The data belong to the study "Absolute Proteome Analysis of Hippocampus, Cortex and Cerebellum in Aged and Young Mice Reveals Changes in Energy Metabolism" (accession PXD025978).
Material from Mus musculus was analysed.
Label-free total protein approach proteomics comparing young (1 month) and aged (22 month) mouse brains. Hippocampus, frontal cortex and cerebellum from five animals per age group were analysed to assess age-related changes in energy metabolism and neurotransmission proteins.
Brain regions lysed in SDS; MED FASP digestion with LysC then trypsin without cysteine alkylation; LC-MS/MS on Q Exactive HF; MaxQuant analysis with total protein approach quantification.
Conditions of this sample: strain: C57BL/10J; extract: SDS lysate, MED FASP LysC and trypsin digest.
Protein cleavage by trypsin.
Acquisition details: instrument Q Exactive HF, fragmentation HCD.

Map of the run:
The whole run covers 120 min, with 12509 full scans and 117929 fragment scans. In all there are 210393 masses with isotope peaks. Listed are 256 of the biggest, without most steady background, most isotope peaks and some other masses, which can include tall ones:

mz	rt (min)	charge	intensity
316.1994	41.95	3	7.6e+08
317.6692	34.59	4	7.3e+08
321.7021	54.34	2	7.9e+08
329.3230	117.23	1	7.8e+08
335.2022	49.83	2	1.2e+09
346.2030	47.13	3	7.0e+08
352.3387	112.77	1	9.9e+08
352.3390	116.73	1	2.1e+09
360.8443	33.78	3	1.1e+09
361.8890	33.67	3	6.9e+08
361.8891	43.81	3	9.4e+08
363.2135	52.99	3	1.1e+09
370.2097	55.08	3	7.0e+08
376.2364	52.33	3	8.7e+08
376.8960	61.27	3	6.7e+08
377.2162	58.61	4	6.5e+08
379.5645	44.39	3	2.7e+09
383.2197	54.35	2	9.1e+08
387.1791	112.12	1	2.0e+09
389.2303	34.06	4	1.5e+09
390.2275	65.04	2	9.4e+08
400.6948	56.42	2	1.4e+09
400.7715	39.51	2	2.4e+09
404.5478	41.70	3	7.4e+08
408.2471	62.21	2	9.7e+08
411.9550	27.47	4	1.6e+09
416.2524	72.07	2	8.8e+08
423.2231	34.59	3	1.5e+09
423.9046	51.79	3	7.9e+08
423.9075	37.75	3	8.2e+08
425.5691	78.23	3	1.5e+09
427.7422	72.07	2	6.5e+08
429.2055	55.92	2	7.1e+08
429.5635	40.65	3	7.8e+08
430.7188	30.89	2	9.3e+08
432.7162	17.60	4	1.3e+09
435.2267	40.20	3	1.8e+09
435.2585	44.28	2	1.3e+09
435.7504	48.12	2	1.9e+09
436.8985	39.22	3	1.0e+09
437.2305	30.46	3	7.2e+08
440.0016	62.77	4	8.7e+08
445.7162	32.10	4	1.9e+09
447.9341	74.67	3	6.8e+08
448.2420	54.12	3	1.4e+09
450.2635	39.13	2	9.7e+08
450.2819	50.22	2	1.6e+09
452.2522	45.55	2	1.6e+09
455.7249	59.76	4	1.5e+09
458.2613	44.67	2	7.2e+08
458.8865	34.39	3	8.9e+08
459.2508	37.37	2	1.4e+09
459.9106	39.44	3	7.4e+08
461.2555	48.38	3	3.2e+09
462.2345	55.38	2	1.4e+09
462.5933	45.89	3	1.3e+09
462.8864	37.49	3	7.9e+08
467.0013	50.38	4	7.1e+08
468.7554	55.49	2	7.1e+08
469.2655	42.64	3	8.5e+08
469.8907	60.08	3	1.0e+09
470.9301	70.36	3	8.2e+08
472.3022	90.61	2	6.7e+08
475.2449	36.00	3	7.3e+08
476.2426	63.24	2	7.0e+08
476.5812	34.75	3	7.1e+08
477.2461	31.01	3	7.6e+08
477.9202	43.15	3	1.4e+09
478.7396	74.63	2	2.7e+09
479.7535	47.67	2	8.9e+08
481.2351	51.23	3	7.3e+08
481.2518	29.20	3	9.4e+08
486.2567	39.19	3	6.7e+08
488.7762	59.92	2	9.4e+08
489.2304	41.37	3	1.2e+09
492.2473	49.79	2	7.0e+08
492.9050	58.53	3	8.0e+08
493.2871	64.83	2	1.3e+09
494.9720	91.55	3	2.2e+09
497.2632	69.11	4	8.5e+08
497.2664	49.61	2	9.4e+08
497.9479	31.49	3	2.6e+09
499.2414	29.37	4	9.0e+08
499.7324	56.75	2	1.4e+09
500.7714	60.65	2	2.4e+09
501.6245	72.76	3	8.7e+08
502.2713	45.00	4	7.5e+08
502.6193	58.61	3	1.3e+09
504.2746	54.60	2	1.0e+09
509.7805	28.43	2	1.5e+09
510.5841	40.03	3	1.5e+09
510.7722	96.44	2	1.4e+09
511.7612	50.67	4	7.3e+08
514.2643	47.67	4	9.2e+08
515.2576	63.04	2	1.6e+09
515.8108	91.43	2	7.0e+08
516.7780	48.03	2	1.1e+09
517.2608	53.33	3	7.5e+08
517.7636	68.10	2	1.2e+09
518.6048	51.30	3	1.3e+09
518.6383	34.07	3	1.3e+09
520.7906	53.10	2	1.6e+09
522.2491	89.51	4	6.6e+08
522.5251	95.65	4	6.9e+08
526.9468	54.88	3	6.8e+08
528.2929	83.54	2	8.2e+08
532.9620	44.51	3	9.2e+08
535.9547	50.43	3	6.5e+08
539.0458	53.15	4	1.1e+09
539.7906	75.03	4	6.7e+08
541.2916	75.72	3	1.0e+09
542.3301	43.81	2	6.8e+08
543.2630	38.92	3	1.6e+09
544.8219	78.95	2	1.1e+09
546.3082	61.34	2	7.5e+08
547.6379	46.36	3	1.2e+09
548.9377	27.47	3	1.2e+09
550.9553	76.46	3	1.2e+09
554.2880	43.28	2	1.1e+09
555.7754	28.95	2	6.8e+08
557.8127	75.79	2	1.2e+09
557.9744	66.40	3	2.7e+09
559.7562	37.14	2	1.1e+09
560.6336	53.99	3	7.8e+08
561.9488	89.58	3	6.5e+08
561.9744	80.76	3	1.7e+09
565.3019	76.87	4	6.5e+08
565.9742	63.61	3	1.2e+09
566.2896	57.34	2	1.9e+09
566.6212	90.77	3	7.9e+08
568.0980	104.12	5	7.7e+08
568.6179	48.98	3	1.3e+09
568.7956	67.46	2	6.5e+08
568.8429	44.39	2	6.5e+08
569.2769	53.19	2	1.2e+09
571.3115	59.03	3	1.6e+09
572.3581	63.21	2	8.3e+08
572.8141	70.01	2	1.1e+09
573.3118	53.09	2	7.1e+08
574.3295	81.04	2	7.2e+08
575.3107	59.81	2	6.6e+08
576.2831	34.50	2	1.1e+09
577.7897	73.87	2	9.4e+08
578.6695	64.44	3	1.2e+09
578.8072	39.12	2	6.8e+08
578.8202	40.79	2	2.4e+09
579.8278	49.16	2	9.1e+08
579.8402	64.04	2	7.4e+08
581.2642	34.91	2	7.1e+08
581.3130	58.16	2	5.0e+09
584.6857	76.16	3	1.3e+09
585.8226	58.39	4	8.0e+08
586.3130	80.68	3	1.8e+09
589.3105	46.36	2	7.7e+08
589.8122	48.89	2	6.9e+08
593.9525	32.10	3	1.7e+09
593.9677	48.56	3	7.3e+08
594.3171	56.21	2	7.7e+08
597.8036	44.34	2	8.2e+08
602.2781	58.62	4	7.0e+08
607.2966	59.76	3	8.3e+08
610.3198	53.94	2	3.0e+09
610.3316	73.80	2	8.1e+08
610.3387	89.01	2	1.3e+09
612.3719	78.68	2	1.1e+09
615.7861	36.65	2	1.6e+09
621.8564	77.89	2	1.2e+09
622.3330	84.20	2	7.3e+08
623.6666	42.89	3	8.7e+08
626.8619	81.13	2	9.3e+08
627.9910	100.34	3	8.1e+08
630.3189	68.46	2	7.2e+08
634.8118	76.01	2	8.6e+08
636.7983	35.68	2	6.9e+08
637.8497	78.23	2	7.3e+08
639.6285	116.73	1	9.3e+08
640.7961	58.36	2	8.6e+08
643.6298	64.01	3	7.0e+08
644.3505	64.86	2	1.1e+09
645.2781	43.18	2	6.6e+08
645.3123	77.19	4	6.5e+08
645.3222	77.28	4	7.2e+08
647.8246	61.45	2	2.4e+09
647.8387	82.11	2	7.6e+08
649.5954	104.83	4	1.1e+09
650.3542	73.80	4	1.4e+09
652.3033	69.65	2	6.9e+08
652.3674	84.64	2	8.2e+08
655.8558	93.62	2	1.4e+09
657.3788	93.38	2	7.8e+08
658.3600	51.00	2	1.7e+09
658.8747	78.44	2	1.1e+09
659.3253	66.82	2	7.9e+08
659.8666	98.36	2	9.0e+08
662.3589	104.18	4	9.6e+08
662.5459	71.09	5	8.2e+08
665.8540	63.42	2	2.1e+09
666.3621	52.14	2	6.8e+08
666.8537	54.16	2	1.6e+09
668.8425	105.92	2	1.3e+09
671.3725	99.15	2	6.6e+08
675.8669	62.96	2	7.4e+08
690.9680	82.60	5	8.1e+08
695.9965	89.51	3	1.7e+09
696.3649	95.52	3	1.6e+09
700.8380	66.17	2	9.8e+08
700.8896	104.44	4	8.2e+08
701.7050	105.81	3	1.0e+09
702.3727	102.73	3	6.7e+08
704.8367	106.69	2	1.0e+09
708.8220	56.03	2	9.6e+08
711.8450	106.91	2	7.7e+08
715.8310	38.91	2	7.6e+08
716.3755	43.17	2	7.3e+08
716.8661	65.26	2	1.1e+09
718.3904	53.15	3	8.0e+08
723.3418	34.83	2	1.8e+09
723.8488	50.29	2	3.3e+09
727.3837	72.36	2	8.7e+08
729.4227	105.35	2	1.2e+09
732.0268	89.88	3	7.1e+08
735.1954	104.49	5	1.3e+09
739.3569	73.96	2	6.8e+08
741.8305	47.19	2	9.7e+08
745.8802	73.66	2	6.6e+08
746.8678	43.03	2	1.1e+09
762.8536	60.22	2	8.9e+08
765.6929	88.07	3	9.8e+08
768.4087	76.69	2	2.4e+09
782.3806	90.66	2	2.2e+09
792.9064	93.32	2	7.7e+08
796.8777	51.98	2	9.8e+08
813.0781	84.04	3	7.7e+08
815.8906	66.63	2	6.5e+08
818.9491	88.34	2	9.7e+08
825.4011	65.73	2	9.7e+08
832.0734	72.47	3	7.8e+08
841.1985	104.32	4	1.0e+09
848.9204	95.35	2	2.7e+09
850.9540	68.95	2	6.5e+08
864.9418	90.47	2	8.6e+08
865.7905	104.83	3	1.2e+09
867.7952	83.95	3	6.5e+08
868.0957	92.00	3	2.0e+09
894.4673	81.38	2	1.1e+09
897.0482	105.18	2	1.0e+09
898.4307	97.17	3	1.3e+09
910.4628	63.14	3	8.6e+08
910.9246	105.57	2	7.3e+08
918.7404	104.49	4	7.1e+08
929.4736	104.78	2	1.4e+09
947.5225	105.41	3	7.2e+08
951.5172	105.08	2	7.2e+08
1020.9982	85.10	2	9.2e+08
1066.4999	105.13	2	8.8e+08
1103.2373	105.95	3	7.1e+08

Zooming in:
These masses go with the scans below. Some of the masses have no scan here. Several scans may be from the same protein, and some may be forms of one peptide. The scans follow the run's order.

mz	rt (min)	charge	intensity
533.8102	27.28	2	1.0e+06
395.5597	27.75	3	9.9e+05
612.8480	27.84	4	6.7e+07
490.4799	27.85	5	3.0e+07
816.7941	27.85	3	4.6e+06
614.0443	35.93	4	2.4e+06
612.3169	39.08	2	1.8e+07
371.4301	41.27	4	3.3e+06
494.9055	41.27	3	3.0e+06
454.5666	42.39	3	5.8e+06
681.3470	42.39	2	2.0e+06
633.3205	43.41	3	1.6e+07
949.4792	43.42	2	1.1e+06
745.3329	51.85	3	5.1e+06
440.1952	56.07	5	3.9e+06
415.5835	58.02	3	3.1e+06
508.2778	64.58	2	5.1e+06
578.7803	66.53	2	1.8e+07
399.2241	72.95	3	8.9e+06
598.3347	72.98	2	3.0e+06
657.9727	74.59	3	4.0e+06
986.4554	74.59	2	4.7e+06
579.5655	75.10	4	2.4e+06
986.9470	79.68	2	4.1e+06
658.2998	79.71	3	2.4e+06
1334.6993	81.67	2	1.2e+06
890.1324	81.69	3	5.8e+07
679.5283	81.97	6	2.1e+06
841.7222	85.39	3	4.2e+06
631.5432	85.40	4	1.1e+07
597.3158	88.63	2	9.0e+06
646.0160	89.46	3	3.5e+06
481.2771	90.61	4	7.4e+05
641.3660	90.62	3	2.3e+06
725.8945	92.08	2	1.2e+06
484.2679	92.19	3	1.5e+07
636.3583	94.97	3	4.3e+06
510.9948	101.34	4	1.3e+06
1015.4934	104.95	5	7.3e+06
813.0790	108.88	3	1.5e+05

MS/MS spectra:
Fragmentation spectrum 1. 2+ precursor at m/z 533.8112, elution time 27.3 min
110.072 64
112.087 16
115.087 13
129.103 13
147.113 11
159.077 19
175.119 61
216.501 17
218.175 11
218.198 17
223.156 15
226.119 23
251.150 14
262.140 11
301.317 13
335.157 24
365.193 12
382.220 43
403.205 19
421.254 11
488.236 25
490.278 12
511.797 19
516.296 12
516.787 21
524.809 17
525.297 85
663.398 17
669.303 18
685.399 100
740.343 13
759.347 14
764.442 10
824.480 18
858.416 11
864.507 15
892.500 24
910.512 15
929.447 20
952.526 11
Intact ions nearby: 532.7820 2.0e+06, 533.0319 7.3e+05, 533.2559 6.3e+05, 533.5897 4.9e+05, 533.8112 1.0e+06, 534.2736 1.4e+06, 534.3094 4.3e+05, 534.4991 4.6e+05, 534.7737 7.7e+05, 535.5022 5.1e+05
Identified fragments: 175.12: y1 +R; 685.40: y6; 421.25: y7 2+ +R; 226.12: b2 +PQ; 382.22: b3 +R; 663.40: b6 +PIA; 764.44: b7 +T; 892.50: b8 +Q; 824.48: y7-NH3; 952.53: y8-NH3; 365.19: b3-NH3; 864.51: a8; 524.81: p-H2O 2+; 525.30: p-NH3 2+; 112.09: immonium R-NH3
Plausible peptides:
- PQRPIATQR [0.99]

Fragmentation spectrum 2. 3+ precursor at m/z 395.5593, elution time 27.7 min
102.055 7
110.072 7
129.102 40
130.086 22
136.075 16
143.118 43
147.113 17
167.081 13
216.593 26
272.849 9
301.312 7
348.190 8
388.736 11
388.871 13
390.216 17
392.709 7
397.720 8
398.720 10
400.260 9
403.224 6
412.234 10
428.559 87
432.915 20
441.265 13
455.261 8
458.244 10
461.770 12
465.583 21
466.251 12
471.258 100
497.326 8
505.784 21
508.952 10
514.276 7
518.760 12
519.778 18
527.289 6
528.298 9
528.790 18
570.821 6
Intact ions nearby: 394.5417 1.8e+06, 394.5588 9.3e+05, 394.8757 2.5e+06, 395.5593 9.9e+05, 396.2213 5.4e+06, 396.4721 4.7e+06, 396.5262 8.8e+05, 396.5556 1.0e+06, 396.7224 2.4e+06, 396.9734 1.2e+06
Identified fragments: 497.33: y4; 455.26: y8 2+; 528.79: y9 2+ +M[+15.9949]; 505.78: b9 2+
Plausible peptides:
- KM[+15.9949]QVNAKPPR [0.60]
- other [0.40]

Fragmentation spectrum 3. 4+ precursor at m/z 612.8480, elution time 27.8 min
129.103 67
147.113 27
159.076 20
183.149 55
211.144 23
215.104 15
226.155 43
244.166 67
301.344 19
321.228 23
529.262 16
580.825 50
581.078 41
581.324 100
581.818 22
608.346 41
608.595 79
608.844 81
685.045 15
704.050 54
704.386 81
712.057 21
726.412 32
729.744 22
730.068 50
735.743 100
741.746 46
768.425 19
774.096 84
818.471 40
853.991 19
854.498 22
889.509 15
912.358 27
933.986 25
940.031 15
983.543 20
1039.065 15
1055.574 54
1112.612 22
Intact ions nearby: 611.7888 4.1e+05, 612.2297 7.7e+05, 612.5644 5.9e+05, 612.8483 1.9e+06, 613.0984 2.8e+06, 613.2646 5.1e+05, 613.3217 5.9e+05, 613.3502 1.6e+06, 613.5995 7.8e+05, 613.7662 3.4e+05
Identified fragments: 147.11: y1 +K; 244.17: y2 +P; 818.47: y15 2+; 853.99: y16 2+ +A; 889.51: y17 2+ +A; 940.03: y18 2+ +T; 983.54: y19 2+ +S; 685.05: y20 3+ +S; 1055.57: y21 2+ +G; 704.05: y21 3+; 741.75: y22 3+ +L; 774.10: y23 3+ +P; 580.83: y23 4+; 226.16: b2 +KP; 712.06: b21 3+; 735.74: b22 3+ +A; 129.10: y1-H2O; 321.23: b3-H2O; 608.35: p-H2O 4+; 608.60: p-NH3 4+; 183.15: int(PL-CO); 211.14: int(PL); 581.08: y23 4+ iso1; 581.32: y23 4+ iso2; 608.84: p-NH3 4+ iso1; 704.39: y21 3+ iso1; 854.50: y16 2+ iso1
Plausible peptides:
- KPLGSSTAAPQRPIATQRTTAAPK [0.99]

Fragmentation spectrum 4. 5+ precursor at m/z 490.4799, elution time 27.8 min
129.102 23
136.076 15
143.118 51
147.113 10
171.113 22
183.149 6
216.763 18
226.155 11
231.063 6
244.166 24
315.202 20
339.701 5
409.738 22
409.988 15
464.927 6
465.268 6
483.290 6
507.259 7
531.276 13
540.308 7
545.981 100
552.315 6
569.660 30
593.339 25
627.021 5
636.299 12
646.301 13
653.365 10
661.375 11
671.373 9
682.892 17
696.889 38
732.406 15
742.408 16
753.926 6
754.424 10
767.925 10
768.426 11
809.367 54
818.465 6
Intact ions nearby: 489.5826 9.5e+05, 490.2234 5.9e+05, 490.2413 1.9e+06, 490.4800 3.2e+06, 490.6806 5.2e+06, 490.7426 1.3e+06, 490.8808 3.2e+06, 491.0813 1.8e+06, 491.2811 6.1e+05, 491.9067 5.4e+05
Same neutral mass as scan 3, at another charge and at about the same time. The peaks in common include scan 3's b2, y1, y2 and y15 2+.
Identified fragments: 147.11: y1 +K; 244.17: y2 +P; 315.20: y3 +A; 818.47: y15 2+; 545.98: y15 3+; 569.66: y16 3+ +A; 593.34: y17 3+ +A; 627.02: y18 3+ +T; 226.16: b2 +KP; 483.29: b5 +LGS; 671.37: b7 +ST; 742.41: b8 +A; 129.10: y1-H2O; 552.32: b6-H2O; 653.37: b7-H2O; 143.12: int(LG-CO); 171.11: int(LG)
Plausible peptides:
- KPLGSSTAAPQRPIATQRTTAAPK [0.90]

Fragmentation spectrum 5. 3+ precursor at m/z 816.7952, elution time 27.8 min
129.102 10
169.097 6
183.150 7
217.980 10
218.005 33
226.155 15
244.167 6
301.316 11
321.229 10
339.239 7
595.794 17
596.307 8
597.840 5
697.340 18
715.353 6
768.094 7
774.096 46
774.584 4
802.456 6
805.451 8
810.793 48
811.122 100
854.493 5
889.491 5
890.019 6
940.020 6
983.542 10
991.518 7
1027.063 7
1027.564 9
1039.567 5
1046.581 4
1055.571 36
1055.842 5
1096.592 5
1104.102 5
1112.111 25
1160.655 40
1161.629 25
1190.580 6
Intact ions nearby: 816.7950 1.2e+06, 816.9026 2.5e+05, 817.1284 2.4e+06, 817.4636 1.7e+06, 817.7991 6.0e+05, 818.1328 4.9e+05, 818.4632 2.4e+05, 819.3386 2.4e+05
Same neutral mass as scan 3, in a different charge state and at about the same time. The peaks in common include scan 3's b2, y2, y17 2+, y18 2+, y19 2+, y21 2+ and y23 3+.
Identified fragments: 244.17: y2 +PK; 889.49: y17 2+; 940.02: y18 2+ +T; 983.54: y19 2+ +S; 1027.06: y20 2+ +S; 1055.57: y21 2+ +G; 1112.11: y22 2+ +L; 1160.66: y23 2+ +P; 774.10: y23 3+; 226.16: b2 +KP; 339.24: b3 +L; 597.84: b12 2+; 129.10: y1-H2O; 854.49: y8-H2O; 1027.56: y10-NH3; 1046.58: y21-H2O 2+; 321.23: b3-H2O; 810.79: p-H2O 3+; 811.12: p-NH3 3+; 169.10: int(AP)
Plausible peptides:
- KPLGSSTAAPQRPIATQRTTAAPK [0.90]

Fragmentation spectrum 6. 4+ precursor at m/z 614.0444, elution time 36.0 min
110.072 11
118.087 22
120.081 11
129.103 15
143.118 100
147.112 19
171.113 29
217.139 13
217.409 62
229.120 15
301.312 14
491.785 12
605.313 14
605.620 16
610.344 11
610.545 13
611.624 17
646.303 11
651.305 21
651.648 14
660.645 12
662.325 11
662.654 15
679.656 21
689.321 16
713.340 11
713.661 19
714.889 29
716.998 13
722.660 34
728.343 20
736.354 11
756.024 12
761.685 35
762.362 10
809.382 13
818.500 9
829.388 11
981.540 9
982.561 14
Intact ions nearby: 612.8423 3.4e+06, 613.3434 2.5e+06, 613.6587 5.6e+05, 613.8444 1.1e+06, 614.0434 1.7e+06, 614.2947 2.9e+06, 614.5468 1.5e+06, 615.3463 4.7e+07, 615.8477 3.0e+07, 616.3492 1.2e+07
Identified fragments: 118.09: y1 +V; 761.69: y21 3+; 171.11: b2 +GL; 728.34: b8; 736.35: b21 3+; 229.12: y2-H2O; 143.12: a2; 110.07: immonium H; 120.08: immonium F
Plausible peptides:
- GLTGQAEARDHARETGHTNFGEV [0.55]
- other [0.45]

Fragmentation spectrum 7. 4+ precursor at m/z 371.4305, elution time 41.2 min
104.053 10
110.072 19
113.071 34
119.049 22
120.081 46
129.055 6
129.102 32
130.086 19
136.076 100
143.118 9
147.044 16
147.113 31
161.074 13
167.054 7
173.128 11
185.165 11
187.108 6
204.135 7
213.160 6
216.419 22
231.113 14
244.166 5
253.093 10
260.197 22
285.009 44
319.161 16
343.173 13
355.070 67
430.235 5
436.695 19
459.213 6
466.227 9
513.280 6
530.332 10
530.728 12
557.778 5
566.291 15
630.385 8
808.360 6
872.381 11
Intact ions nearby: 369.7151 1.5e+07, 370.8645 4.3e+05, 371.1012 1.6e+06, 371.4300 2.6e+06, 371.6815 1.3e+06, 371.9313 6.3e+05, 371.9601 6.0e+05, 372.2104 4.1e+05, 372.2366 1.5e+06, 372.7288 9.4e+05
Identified fragments: 147.11: y1 +K; 260.20: y2 +L; 566.29: y9 2+; 129.10: y1-H2O; 130.09: y1-NH3; 557.78: y9-NH3 2+; 104.05: immonium M; 110.07: immonium H; 120.08: immonium F; 136.08: immonium Y
Plausible peptides:
- YGMFRQGMHDLK [0.90]

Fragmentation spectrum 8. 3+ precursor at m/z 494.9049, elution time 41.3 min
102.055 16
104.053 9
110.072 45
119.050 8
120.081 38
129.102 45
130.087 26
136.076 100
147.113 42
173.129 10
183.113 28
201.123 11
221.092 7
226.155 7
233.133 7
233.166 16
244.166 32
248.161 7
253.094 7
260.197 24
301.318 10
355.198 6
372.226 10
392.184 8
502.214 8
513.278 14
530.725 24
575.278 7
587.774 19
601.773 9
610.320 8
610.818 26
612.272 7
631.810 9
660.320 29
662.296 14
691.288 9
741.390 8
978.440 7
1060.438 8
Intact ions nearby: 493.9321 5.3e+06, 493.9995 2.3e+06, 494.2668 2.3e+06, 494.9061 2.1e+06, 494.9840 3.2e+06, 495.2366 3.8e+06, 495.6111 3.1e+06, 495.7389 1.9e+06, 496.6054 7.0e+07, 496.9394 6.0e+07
Identified fragments: 147.11: y1 +K; 260.20: y2 +L; 631.81: y10 2+; 660.32: y11 2+ +G; 221.09: b2 +YG; 392.18: b6 2+; 129.10: y1-H2O; 130.09: y1-NH3; 253.09: int(HD); 104.05: immonium M; 110.07: immonium H; 120.08: immonium F; 136.08: immonium Y
Plausible peptides:
- YGMFRQGMHDLK [0.90]

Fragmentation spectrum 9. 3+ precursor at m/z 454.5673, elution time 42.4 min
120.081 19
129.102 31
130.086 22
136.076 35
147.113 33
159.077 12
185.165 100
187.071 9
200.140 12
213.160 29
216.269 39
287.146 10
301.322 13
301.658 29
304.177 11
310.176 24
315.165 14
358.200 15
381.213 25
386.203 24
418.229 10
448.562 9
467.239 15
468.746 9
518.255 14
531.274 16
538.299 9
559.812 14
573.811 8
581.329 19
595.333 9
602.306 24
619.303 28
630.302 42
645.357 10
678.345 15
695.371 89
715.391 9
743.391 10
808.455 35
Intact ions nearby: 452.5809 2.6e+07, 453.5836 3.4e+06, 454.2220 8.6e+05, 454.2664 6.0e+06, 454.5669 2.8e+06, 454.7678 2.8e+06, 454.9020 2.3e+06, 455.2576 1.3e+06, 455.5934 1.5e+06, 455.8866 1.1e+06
Identified fragments: 147.11: y1 +K; 518.26: y4 +NQE; 619.30: y5 +T; 304.18: b2 +FR; 467.24: b3 +Y; 630.30: b4 +Y; 743.39: b5 +L; 129.10: y1-H2O; 130.09: y1-NH3; 386.20: y3-H2O; 287.15: b2-NH3; 602.31: a4; 715.39: a5; 448.56: p-H2O 3+; 120.08: immonium F; 136.08: immonium Y
Plausible peptides:
- FRYYLTNQEK [0.99]

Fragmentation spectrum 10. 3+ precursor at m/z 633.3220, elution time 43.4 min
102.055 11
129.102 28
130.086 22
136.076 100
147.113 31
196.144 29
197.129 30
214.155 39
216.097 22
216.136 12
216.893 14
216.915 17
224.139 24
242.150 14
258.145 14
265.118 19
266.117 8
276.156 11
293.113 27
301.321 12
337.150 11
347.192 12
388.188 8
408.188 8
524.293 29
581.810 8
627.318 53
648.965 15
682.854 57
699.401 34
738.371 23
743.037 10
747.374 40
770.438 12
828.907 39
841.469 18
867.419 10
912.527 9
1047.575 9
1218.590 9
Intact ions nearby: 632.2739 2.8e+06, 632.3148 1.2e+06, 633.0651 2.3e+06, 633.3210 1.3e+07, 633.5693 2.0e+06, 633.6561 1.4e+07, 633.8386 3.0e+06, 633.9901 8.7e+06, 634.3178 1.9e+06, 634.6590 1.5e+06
Identified fragments: 147.11: y1 +K; 276.16: y2 +E; 347.19: y3 +A; 1047.58: y9; 524.29: y9 2+; 581.81: y10 2+ +D; 682.85: y12 2+ +TT; 747.37: y13 2+ +E; 828.91: y14 2+ +Y; 242.15: b2 +QL; 129.10: y1-H2O; 130.09: y1-NH3; 258.15: y2-H2O; 738.37: y13-H2O 2+; 224.14: b2-H2O; 388.19: b3-NH3; 867.42: b15-H2O 2+; 214.16: a2; 627.32: p-H2O 3+; 265.12: int(YE-CO); 293.11: int(YE); 102.06: immonium E; 136.08: immonium Y
Plausible peptides:
- QLYETTDTTTRLQAEK [0.99]

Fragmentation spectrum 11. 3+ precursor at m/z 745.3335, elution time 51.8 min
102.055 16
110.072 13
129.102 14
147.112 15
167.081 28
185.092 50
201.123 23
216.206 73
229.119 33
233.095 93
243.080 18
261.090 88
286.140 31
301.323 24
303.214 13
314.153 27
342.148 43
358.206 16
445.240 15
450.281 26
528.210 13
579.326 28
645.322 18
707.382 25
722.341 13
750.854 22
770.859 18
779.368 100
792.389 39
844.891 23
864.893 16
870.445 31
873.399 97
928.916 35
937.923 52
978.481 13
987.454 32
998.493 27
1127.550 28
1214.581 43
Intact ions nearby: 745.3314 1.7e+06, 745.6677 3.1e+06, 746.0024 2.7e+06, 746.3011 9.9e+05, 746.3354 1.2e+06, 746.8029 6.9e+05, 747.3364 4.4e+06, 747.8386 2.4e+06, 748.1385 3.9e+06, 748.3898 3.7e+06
Identified fragments: 147.11: y1 +K; 303.21: y2 +R; 450.28: y3 +F; 579.33: y4 +E; 707.38: y5 +Q; 870.45: y6 +Y; 998.49: y7 +Q; 1127.55: y8 +E; 1214.58: y9 +S; 722.34: y11 2+ +TQ; 750.85: y12 2+ +G; 779.37: y13 2+ +G; 844.89: y14 2+ +M; 873.40: y15 2+ +G; 937.92: y16 2+ +E; 987.45: y17 2+ +V; 261.09: b2 +EM; 129.10: y1-H2O; 770.86: y13-NH3 2+; 864.89: y15-NH3 2+; 928.92: y16-H2O 2+; 243.08: b2-H2O; 342.15: b3-H2O; 528.21: b5-H2O; 102.06: a1; 233.10: a2; 201.12: int(VE-CO); 229.12: int(VE); 286.14: int(VEG)
Plausible peptides:
- EMVEGMGGTQSEQYQEFRK [0.99]

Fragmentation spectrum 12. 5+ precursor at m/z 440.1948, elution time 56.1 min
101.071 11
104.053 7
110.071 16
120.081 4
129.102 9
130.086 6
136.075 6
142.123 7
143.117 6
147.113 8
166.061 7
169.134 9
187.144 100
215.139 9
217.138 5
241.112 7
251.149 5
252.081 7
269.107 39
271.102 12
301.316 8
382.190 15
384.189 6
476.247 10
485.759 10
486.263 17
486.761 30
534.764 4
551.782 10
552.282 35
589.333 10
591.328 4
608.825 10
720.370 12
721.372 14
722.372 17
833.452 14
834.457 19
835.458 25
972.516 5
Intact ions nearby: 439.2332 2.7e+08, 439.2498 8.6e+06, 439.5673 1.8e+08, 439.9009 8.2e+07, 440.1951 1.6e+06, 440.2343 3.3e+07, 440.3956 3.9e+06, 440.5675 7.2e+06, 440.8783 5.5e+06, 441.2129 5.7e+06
Identified fragments: nothing assigned
Plausible peptides: none found

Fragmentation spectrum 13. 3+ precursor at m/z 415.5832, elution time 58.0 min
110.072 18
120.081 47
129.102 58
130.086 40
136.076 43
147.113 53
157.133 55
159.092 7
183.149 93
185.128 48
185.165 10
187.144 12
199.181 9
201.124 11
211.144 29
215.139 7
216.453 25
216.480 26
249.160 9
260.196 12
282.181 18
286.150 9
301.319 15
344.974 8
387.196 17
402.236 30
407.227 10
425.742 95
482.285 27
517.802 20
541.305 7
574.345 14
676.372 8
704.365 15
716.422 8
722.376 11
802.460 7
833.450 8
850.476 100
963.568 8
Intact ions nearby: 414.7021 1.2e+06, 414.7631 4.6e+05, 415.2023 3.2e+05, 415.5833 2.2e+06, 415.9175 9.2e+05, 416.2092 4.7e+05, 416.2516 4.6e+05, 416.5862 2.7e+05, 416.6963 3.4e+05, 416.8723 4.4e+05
Identified fragments: 147.11: y1 +K; 850.48: y7; 425.74: y7 2+; 963.57: y8 +L; 482.29: y8 2+; 517.80: y9 2+ +A; 574.35: y10 2+ +L; 211.14: b2 +PL; 282.18: b3 +A; 129.10: y1-H2O; 130.09: y1-NH3; 833.45: y7-NH3; 541.31: b10-NH3 2+; 183.15: a2; 157.13: int(LA-CO); 185.13: int(LA); 136.08: immonium Y
Plausible peptides:
- PLALPVRTSYK [0.99]

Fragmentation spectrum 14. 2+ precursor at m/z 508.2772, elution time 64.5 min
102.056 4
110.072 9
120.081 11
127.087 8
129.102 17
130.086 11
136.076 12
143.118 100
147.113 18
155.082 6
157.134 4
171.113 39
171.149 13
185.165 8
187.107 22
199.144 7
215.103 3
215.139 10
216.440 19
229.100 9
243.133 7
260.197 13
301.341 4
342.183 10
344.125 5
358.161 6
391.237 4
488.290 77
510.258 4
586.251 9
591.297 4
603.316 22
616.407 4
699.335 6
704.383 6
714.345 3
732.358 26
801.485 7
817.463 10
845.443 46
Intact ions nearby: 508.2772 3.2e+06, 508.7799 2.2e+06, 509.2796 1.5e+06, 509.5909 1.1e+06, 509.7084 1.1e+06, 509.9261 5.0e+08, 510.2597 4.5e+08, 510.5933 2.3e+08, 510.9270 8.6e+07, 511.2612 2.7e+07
Identified fragments: 147.11: y1 +K; 260.20: y2 +L; 391.24: y3 +M; 488.29: y4 +P; 603.32: y5 +D; 732.36: y6 +E; 845.44: y7 +L; 171.11: b2 +AV; 129.10: y1-H2O; 130.09: y1-NH3; 714.35: y6-H2O; 510.26: b5-H2O; 143.12: a2; 215.14: int(LE-CO); 229.10: int(PM); 243.13: int(LE); 342.18: int(PML); 344.13: int(DPM); 358.16: int(LED); 102.06: immonium E
Plausible peptides:
- AVLEDPMLK [0.99]

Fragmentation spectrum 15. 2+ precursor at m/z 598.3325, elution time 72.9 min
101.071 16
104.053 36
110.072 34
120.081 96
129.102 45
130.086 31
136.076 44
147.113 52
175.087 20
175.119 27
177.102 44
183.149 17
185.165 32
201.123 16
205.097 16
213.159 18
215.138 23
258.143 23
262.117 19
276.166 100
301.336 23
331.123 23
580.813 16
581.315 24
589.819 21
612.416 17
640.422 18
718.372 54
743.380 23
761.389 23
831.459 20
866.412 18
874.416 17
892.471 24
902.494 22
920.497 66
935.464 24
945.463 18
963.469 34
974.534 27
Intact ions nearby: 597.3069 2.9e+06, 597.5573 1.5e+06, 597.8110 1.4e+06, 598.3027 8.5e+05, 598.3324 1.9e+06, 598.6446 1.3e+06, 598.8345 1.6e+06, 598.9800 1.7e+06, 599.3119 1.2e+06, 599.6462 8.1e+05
Identified fragments: 175.12: y1 +R; 276.17: y2 +T; 205.10: b2 +GF; 262.12: b3 +G; 920.50: b8; 974.53: y8-NH3; 902.49: b8-H2O; 177.10: a2; 589.82: p-NH3 2+; 120.08: immonium F
Plausible peptides:
- GFGFIRLETR [0.90]

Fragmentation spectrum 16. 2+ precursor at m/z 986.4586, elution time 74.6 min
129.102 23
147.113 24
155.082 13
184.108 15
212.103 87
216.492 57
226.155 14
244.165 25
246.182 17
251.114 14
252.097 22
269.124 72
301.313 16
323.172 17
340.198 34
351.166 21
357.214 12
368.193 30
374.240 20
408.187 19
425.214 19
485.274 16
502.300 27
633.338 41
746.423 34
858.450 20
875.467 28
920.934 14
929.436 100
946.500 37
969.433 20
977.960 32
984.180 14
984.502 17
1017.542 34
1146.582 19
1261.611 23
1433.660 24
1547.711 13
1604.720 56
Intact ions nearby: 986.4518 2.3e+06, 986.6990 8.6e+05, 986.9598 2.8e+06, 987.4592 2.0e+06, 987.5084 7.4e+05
Identified fragments: 147.11: y1 +K; 246.18: y2 +V; 374.24: y3 +Q; 502.30: y4 +Q; 633.34: y5 +M; 746.42: y6 +L; 875.47: y7 +E; 946.50: y8 +A; 1017.54: y9 +A; 1146.58: y10 +E; 1261.61: y11 +D; 1433.66: y13 +GD; 1547.71: y14 +N; 1604.72: y15 +G; 929.44: y18 2+ +PGV; 212.10: b2 +NP; 269.12: b3 +G; 368.19: b4 +V; 425.21: b5 +G; 129.10: y1-H2O; 357.21: y3-NH3; 485.27: y4-NH3; 251.11: b3-H2O; 252.10: b3-NH3; 351.17: b4-NH3; 408.19: b5-NH3; 184.11: a2; 340.20: a4; 155.08: int(PG)
Plausible peptides:
- NPGVGNGDDEAAELMQQVK [0.99]

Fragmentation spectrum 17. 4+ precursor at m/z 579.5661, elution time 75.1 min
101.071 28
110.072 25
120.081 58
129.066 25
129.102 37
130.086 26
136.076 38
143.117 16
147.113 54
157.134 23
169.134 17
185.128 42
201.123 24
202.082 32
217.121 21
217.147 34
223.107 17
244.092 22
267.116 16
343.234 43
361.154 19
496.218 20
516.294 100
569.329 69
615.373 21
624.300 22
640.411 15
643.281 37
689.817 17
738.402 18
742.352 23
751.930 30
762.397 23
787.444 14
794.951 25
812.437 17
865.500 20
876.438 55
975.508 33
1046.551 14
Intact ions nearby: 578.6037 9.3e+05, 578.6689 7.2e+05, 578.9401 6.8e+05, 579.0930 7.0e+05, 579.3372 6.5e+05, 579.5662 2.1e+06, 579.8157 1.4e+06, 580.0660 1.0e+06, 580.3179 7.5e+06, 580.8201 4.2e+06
Identified fragments: nothing assigned
Plausible peptides: unassigned

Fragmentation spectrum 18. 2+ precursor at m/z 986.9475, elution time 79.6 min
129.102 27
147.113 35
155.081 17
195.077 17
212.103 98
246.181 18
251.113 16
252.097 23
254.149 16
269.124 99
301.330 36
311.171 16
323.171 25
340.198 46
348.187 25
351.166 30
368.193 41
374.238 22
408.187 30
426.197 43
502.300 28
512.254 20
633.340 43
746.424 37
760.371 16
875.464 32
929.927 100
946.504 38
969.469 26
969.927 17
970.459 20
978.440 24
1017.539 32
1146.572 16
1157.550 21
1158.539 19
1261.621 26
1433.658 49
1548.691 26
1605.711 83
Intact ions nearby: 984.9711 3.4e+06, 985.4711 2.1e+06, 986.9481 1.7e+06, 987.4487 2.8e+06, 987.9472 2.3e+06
Relative to scan 16, this peptide measures about 0.98 Da heavier. Shared peaks include scan 16's y5, y6, y7, y8, y9, y10, y11 and y13. Moved by the same mass, divided by the ion's charge: that scan's y14 to 1548.69, y15 to 1605.71, y18 2+ to 929.93.
Identified fragments: 147.11: y1 +K; 246.18: y2 +V; 374.24: y3 +Q; 502.30: y4 +Q; 633.34: y5 +M; 746.42: y6 +L; 875.46: y7 +E; 946.50: y8 +A; 1017.54: y9 +A; 1146.57: y10 +E; 1261.62: y11 +D; 1433.66: y13 +GD; 1548.69: y14 +N[+0.9840]; 1605.71: y15 +G; 929.93: y18 2+ +PGV; 212.10: b2 +NP; 269.12: b3 +G; 368.19: b4 +V; 129.10: y1-H2O; 195.08: b2-NH3; 251.11: b3-H2O; 252.10: b3-NH3; 351.17: b4-NH3; 408.19: b5-NH3; 340.20: a4; 978.44: p-NH3 2+; 155.08: int(PG); 254.15: int(PGV); 311.17: int(PGVG); 426.20: int(PGVGN[+0.9840])
Plausible peptides:
- NPGVGN[+0.9840]GDDEAAELMQQVK [0.98]

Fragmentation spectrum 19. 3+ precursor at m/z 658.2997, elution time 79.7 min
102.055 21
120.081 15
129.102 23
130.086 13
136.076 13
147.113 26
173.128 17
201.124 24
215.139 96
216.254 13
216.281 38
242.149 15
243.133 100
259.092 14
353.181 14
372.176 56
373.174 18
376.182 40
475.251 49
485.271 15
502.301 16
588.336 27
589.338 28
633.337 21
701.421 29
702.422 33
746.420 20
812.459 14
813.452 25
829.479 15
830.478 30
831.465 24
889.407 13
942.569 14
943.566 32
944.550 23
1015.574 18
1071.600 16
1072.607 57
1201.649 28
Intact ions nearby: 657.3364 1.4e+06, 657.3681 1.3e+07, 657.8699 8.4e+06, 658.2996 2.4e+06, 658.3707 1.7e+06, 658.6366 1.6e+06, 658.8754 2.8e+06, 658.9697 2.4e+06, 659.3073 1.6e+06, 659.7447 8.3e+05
Identified fragments: 147.11: y1 +K; 502.30: y4 +QQV; 633.34: y5 +M; 746.42: y6 +L; 129.10: y1-H2O; 130.09: y1-NH3; 485.27: y4-NH3; 102.06: immonium E
Plausible peptides:
- NPGVGN[+0.9840]GDDEAAELMQQVK [0.40]
- N[+0.9840]PGVGNGDDEAAELMQQVK [0.10]
- other [0.50]
Localization is not certain.

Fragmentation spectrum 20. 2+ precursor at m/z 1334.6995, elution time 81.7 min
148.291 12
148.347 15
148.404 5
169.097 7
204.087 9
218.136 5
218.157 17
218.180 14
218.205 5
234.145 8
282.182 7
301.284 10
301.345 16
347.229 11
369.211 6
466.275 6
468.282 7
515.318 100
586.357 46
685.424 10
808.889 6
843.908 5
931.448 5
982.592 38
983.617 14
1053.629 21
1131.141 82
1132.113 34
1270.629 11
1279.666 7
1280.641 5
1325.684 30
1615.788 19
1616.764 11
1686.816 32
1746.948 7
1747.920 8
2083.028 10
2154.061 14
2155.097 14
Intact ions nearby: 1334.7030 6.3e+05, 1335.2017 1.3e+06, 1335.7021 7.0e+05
Identified fragments: 234.15: y2 +SK; 347.23: y3 +L; 515.32: y5 +PA; 586.36: y6 +A; 685.42: y7 +V; 982.59: y10 +PSL; 1053.63: y11 +A; 1131.14: y23 2+; 1615.79: b15; 1686.82: b16 +A; 843.91: b16 2+; 2083.03: b20; 2154.06: b21 +A; 1325.68: p-H2O 2+; 169.10: int(AP); 282.18: int(PAL); 369.21: int(APSL); 468.28: int(PSLVA)
Plausible peptides:
- EYDPVAARQGQETAVAPSLVAPALSK [0.90]

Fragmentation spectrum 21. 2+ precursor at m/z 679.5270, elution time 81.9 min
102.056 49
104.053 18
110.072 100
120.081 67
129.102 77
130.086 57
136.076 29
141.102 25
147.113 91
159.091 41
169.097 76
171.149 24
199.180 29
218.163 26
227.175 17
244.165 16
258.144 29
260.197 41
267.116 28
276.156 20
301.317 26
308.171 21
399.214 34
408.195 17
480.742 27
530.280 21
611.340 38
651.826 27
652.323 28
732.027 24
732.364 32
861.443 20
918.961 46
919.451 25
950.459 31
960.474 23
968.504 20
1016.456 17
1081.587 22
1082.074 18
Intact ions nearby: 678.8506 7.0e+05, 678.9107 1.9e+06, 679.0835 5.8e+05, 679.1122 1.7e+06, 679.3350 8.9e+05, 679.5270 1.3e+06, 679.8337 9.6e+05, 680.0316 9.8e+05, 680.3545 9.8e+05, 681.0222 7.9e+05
Identified fragments: nothing assigned
Plausible peptides: unassigned

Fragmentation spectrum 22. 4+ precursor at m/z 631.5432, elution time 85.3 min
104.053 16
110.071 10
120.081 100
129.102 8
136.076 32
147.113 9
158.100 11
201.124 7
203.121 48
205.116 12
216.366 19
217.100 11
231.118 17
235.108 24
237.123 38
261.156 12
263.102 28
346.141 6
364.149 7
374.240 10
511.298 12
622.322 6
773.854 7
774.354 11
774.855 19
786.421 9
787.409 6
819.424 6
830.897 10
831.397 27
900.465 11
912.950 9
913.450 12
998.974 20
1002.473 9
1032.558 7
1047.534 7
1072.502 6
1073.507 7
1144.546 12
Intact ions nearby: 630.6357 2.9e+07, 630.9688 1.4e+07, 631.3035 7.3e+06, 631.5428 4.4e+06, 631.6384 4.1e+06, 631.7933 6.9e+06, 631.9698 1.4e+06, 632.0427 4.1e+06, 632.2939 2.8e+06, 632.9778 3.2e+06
Identified fragments: 147.11: y1 +K; 261.16: y3 +GG; 374.24: y4 +I; 511.30: y5 +H; 786.42: y7 +FQ; 900.47: y8 +N; 1047.53: y9 +F; 912.95: y16 2+; 998.97: y18 2+ +GD; 263.10: b2 +FD; 364.15: b3 +T; 129.10: y1-H2O; 346.14: b3-H2O; 235.11: a2; 104.05: immonium M; 110.07: immonium H; 120.08: immonium F; 136.08: immonium Y; 913.45: y16 2+ iso1
Plausible peptides:
- FDTYGDGMGRYNVFNFQHIGGK [0.99]

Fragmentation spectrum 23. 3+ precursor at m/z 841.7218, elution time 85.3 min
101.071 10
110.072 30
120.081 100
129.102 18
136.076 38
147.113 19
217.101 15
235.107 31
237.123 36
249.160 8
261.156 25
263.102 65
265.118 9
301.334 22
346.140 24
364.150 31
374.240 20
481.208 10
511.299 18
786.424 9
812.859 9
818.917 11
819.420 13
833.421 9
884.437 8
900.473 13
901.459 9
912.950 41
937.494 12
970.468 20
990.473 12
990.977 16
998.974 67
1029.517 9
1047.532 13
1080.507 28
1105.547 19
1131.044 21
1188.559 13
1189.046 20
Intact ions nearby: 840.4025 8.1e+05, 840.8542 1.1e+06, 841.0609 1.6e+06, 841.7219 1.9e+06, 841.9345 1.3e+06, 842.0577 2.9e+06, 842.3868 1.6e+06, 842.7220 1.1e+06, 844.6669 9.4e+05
Same neutral mass as scan 22, in a different charge state and at about the same time. Shared peaks include that scan's y3, y4, y5, y7, y8, y9, y16 2+ and y18 2+.
Identified fragments: 147.11: y1 +K; 261.16: y3 +GG; 374.24: y4 +I; 511.30: y5 +H; 786.42: y7 +FQ; 900.47: y8 +N; 1047.53: y9 +F; 818.92: y14 2+; 884.44: y15 2+ +M; 912.95: y16 2+ +G; 970.47: y17 2+ +D; 998.97: y18 2+ +G; 1080.51: y19 2+ +Y; 263.10: b2 +FD; 364.15: b3 +T; 129.10: y1-H2O; 346.14: b3-H2O; 235.11: a2; 237.12: int(TY-CO); 265.12: int(TY); 101.07: immonium Q; 110.07: immonium H; 120.08: immonium F; 136.08: immonium Y; 819.42: y14 2+ iso1
Plausible peptides:
- FDTYGDGMGRYNVFNFQHIGGK [0.99]

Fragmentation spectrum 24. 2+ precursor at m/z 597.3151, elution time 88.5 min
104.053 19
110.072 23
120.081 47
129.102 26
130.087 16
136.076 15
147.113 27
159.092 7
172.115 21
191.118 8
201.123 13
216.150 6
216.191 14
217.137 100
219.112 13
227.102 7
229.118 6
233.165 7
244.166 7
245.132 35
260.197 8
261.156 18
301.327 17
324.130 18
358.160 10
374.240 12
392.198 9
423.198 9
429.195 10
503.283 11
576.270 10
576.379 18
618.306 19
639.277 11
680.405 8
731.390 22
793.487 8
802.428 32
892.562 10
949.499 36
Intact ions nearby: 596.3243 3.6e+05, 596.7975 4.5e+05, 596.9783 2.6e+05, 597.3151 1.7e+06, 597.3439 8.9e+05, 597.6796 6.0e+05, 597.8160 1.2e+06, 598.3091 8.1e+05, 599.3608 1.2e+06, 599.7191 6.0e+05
Identified fragments: 147.11: y1 +K; 261.16: y2 +N; 374.24: y3 +I; 503.28: y4 +E; 618.31: y5 +D; 731.39: y6 +I; 802.43: y7 +A; 949.50: y8 +F; 245.13: b2 +ML; 392.20: b3 +F; 129.10: y1-H2O; 130.09: y1-NH3; 217.14: a2; 191.12: int(FA-CO); 201.12: int(ID-CO); 219.11: int(FA); 229.12: int(ID); 358.16: int(IDE); 429.20: int(AIDE); 104.05: immonium M; 120.08: immonium F
Plausible peptides:
- MLFAIDEINK [0.99]

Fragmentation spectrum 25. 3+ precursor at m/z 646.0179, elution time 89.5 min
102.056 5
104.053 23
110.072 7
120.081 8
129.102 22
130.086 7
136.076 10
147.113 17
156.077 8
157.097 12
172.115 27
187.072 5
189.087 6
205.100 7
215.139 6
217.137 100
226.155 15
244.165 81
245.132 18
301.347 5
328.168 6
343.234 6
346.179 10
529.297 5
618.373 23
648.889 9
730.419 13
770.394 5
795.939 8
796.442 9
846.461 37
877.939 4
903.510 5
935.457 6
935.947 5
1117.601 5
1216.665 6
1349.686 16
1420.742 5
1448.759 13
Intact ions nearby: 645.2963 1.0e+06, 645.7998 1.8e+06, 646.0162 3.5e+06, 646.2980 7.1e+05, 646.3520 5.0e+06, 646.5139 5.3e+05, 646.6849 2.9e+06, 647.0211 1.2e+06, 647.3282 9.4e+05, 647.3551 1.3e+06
Identified fragments: 147.11: y1 +K; 244.17: y2 +P; 343.23: y3 +V; 529.30: y5 +GE; 648.89: y12 2+; 730.42: y13 2+ +Y; 795.94: y14 2+ +M; 846.46: y15 2+ +T; 245.13: b2 +MI; 346.18: b3 +T; 129.10: y1-H2O; 130.09: y1-NH3; 226.16: y2-H2O; 328.17: b3-H2O; 217.14: a2; 187.07: int(GE); 215.14: int(IT); 102.06: immonium E; 104.05: immonium M; 136.08: immonium Y; 796.44: y14 2+ iso1
Plausible peptides:
- MITMYGNRILTLGEVPK [0.99]

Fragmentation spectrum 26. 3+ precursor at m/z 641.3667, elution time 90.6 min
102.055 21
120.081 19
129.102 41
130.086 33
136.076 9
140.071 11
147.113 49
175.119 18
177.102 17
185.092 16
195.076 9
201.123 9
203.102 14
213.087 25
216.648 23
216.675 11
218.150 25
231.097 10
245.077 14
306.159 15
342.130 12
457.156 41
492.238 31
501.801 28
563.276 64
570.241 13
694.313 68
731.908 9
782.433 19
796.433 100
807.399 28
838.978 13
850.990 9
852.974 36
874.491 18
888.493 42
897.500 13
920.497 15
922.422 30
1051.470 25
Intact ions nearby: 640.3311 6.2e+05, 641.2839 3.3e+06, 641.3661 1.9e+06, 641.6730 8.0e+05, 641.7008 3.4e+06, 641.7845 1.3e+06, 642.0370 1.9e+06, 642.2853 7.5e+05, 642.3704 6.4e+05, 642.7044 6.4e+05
Identified fragments: 147.11: y1 +K; 218.15: y2 +A; 501.80: y9 2+; 920.50: b8; 731.91: b13 2+; 796.43: b14 2+ +E; 852.97: b15 2+ +I; 888.49: b16 2+ +A; 129.10: y1-H2O; 130.09: y1-NH3; 201.12: y2-NH3; 850.99: y15-NH3 2+; 177.10: a2; 102.06: immonium E; 120.08: immonium F
Plausible peptides:
- GFGFIRLETRTLAEIAK [0.90]
Likely interfering peptide: ETEDLMAWMR (2+), giving 175.12: y1; 231.10: b2; 306.16: y2; 492.24: y3; 563.28: y4; 694.31: y5; 807.40: y6; 922.42: y7; 1051.47: y8

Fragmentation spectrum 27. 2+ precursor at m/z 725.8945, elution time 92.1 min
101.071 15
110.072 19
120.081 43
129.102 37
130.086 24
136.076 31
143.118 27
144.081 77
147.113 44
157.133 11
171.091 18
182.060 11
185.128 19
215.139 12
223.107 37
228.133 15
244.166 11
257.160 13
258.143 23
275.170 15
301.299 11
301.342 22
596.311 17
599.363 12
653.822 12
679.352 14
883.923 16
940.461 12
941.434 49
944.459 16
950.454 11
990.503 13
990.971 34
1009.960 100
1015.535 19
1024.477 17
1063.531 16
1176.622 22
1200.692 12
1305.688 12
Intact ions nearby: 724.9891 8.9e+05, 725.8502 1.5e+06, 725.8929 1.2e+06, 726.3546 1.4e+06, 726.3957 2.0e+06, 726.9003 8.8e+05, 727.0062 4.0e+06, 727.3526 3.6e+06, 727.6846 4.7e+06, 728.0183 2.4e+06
Identified fragments: 147.11: y1 +K; 275.17: y2 +Q; 1200.69: y10; 950.45: b8; 1063.53: b9 +L; 1176.62: b10 +L; 129.10: y1-H2O; 130.09: y1-NH3; 257.16: y2-H2O; 258.14: y2-NH3; 223.11: a2; 101.07: immonium Q; 136.08: immonium Y
Plausible peptides:
- SYDSVIRELLQK [0.80]
- other [0.20]

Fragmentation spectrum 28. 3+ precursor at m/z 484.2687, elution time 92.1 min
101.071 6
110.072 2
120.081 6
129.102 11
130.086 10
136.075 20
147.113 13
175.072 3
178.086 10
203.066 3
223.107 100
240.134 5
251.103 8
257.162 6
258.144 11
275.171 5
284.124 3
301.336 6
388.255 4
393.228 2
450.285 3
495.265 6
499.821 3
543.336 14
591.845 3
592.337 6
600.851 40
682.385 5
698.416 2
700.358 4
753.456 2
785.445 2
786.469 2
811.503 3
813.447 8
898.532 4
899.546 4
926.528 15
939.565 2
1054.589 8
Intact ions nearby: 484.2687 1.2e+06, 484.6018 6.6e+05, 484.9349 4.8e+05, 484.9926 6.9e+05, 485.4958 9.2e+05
Identified fragments: 147.11: y1 +K; 275.17: y2 +Q; 388.26: y3 +L; 450.29: y7 2+; 499.82: y8 2+ +V; 543.34: y9 2+ +S; 600.85: y10 2+ +D; 682.39: y11 2+ +Y; 251.10: b2 +SY; 129.10: y1-H2O; 130.09: y1-NH3; 257.16: y2-H2O; 258.14: y2-NH3; 591.85: y10-H2O 2+; 592.34: y10-NH3 2+; 223.11: a2; 175.07: int(DS-CO); 203.07: int(DS); 101.07: immonium Q; 136.08: immonium Y
Plausible peptides:
- SYDSVIRELLQK [0.99]

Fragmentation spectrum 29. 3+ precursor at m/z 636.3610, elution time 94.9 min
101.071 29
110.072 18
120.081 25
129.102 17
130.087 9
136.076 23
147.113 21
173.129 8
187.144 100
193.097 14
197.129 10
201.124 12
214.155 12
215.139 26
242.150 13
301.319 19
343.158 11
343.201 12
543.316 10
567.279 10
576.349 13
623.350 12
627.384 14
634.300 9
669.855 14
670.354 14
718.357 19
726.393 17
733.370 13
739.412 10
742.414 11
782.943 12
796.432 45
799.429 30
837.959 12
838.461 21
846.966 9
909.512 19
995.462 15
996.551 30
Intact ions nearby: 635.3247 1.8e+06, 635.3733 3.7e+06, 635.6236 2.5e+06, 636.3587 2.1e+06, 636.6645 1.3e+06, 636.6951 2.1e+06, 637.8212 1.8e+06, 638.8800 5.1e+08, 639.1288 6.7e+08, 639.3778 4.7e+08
Identified fragments: 147.11: y1 +K; 576.35: y5; 739.41: y6 +Y; 796.43: y7 +G; 909.51: y8 +I; 996.55: y9 +S; 669.86: y12 2+ +NDL; 726.39: y13 2+ +L; 782.94: y14 2+ +L; 846.97: y15 2+ +Q; 215.14: b2 +TL; 343.20: b3 +Q; 129.10: y1-H2O; 130.09: y1-NH3; 837.96: y15-H2O 2+; 838.46: y15-NH3 2+; 197.13: b2-H2O; 187.14: a2; 173.13: int(LS-CO); 201.12: int(LS); 214.16: int(LQ-CO); 242.15: int(LQ); 101.07: immonium Q; 136.08: immonium Y; 670.35: y12 2+ iso1
Plausible peptides:
- TLQLLNDLSIGYSSVRK [0.99]

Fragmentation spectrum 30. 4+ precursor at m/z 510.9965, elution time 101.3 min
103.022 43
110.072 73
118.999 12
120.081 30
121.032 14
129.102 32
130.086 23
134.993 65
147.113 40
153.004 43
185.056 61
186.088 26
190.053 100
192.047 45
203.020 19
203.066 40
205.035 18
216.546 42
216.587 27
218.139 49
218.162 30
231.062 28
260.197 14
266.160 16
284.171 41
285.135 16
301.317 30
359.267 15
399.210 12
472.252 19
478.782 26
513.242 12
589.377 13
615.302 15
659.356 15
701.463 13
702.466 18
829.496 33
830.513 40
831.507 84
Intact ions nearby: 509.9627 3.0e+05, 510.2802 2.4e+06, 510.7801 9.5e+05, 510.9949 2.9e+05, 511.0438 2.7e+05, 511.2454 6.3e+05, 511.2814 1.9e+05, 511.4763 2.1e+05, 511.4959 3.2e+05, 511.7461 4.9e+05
Identified fragments: 147.11: y1 +K; 284.17: y2 +H; 659.36: y5 +FLD; 231.06: b2 +DD; 129.10: y1-H2O; 130.09: y1-NH3; 266.16: y2-H2O; 203.07: a2; 513.24: int(FHID); 110.07: immonium H; 120.08: immonium F
Plausible peptides:
- DDGQLFHIDFGHFLDHK [0.90]

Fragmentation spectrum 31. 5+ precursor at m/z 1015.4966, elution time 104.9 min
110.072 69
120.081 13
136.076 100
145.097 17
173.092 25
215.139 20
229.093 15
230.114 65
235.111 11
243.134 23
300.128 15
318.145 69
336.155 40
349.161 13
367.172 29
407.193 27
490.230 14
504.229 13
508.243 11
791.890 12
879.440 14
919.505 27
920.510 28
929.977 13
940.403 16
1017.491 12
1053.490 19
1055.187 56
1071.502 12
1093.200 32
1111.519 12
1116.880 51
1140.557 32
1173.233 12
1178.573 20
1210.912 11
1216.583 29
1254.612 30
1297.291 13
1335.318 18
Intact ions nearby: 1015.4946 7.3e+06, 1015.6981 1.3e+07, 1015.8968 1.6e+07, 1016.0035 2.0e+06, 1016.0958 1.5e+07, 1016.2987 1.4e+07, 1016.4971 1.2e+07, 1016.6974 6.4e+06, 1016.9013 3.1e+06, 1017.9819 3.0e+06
Identified fragments: nothing assigned
Plausible peptides: no peptide assigned

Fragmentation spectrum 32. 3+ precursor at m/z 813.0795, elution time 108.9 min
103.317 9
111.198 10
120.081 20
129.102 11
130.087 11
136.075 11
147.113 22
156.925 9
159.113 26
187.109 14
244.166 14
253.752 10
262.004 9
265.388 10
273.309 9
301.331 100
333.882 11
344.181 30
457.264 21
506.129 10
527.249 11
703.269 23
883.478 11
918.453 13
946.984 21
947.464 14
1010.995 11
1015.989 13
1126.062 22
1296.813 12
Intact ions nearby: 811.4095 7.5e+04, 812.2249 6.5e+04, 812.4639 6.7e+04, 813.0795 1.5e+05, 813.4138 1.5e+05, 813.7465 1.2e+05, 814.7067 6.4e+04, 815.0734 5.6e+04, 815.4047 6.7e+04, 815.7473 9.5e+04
Identified fragments: nothing assigned
Plausible peptides: unassigned

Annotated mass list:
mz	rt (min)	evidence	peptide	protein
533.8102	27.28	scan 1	PQRPIATQR	Mapre1
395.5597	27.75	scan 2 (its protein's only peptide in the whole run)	KM[+15.9949]QVNAKPPR (uncertain)	Tas2r110, if the peptide is right (rests on one peptide)
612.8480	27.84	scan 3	KPLGSSTAAPQRPIATQRTTAAPK	Mapre1
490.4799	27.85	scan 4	KPLGSSTAAPQRPIATQRTTAAPK	Mapre1
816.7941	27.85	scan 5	KPLGSSTAAPQRPIATQRTTAAPK	Mapre1
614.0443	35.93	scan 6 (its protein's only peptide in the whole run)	GLTGQAEARDHARETGHTNFGEV (uncertain)	Yod1, if the peptide is right (rests on one peptide)
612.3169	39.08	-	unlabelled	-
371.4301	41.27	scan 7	YGMFRQGMHDLK	Pik3c3
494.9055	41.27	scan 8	YGMFRQGMHDLK	Pik3c3
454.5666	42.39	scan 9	FRYYLTNQEK	Pik3c3
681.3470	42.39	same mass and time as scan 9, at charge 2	FRYYLTNQEK	Pik3c3
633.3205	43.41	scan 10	QLYETTDTTTRLQAEK	Xpo7
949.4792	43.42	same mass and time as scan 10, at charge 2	QLYETTDTTTRLQAEK	Xpo7
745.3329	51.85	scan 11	EMVEGMGGTQSEQYQEFRK	Pik3c3
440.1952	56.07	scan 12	unlabelled	-
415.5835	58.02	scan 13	PLALPVRTSYK	Pik3c3
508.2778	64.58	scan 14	AVLEDPMLK	Pik3c3
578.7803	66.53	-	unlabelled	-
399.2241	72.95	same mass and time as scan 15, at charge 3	GFGFIRLETR	Nono
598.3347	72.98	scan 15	GFGFIRLETR	Nono
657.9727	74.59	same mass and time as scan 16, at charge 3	NPGVGNGDDEAAELMQQVK	Mapre1
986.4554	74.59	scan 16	NPGVGNGDDEAAELMQQVK	Mapre1
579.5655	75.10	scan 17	unlabelled	-
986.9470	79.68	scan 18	NPGVGN[+0.9840]GDDEAAELMQQVK	Mapre1
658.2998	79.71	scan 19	NPGVGN[+0.9840]GDDEAAELMQQVK (only a guess)	Mapre1, if the peptide is right
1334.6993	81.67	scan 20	EYDPVAARQGQETAVAPSLVAPALSK	Mapre1
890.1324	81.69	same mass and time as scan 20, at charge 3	EYDPVAARQGQETAVAPSLVAPALSK	Mapre1
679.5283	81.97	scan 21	unlabelled	-
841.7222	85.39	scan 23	FDTYGDGMGRYNVFNFQHIGGK	Grm3
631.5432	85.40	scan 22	FDTYGDGMGRYNVFNFQHIGGK	Grm3
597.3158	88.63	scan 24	MLFAIDEINK	Grm3
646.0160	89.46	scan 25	MITMYGNRILTLGEVPK	Xpo7
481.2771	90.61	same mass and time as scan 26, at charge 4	GFGFIRLETRTLAEIAK	Nono
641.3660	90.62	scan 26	GFGFIRLETRTLAEIAK	Nono
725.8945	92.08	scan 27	SYDSVIRELLQK (uncertain)	Grm3, if the peptide is right
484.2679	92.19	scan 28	SYDSVIRELLQK	Grm3
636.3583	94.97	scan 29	TLQLLNDLSIGYSSVRK	Xpo7
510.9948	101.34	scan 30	DDGQLFHIDFGHFLDHK	Pik3ca
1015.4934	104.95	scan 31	unlabelled	-
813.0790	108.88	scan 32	unlabelled	-

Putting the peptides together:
- Scans 1, 3, 4, 5, 16, 18 and 20: 4 peptides of Microtubule-associated protein RP/EB family member 1 (Mapre1, Q61166). These scans cover residues 123-148, 151-174 and 183-201 of its 268 residues. Scan 19 may belong here too.
- Scans 7, 8, 9, 11, 13 and 14: 5 peptides of Phosphatidylinositol 3-kinase catalytic subunit type 3 (Pik3c3, Q6PF93). These scans cover residues 37-45, 69-79, 133-144, 319-328 and 782-800 of its 887 residues.
- Scans 10, 25 and 29: 3 peptides of Exportin-7 (Xpo7, Q9EPK7). These scans cover residues 17-32, 613-629 and 805-821 of its 1087 residues.
- Scans 15 and 26: 2 peptides of Non-POU domain-containing octamer-binding protein (Nono, Q99K48). These scans cover residues 112-128 of its 473 residues.
- Scans 22, 23, 24 and 28: 3 peptides of Metabotropic glutamate receptor 3 (Grm3, Q9QYS2). These scans cover residues 72-81, 255-266 and 456-477 of its 879 residues. Scan 27 may belong here too.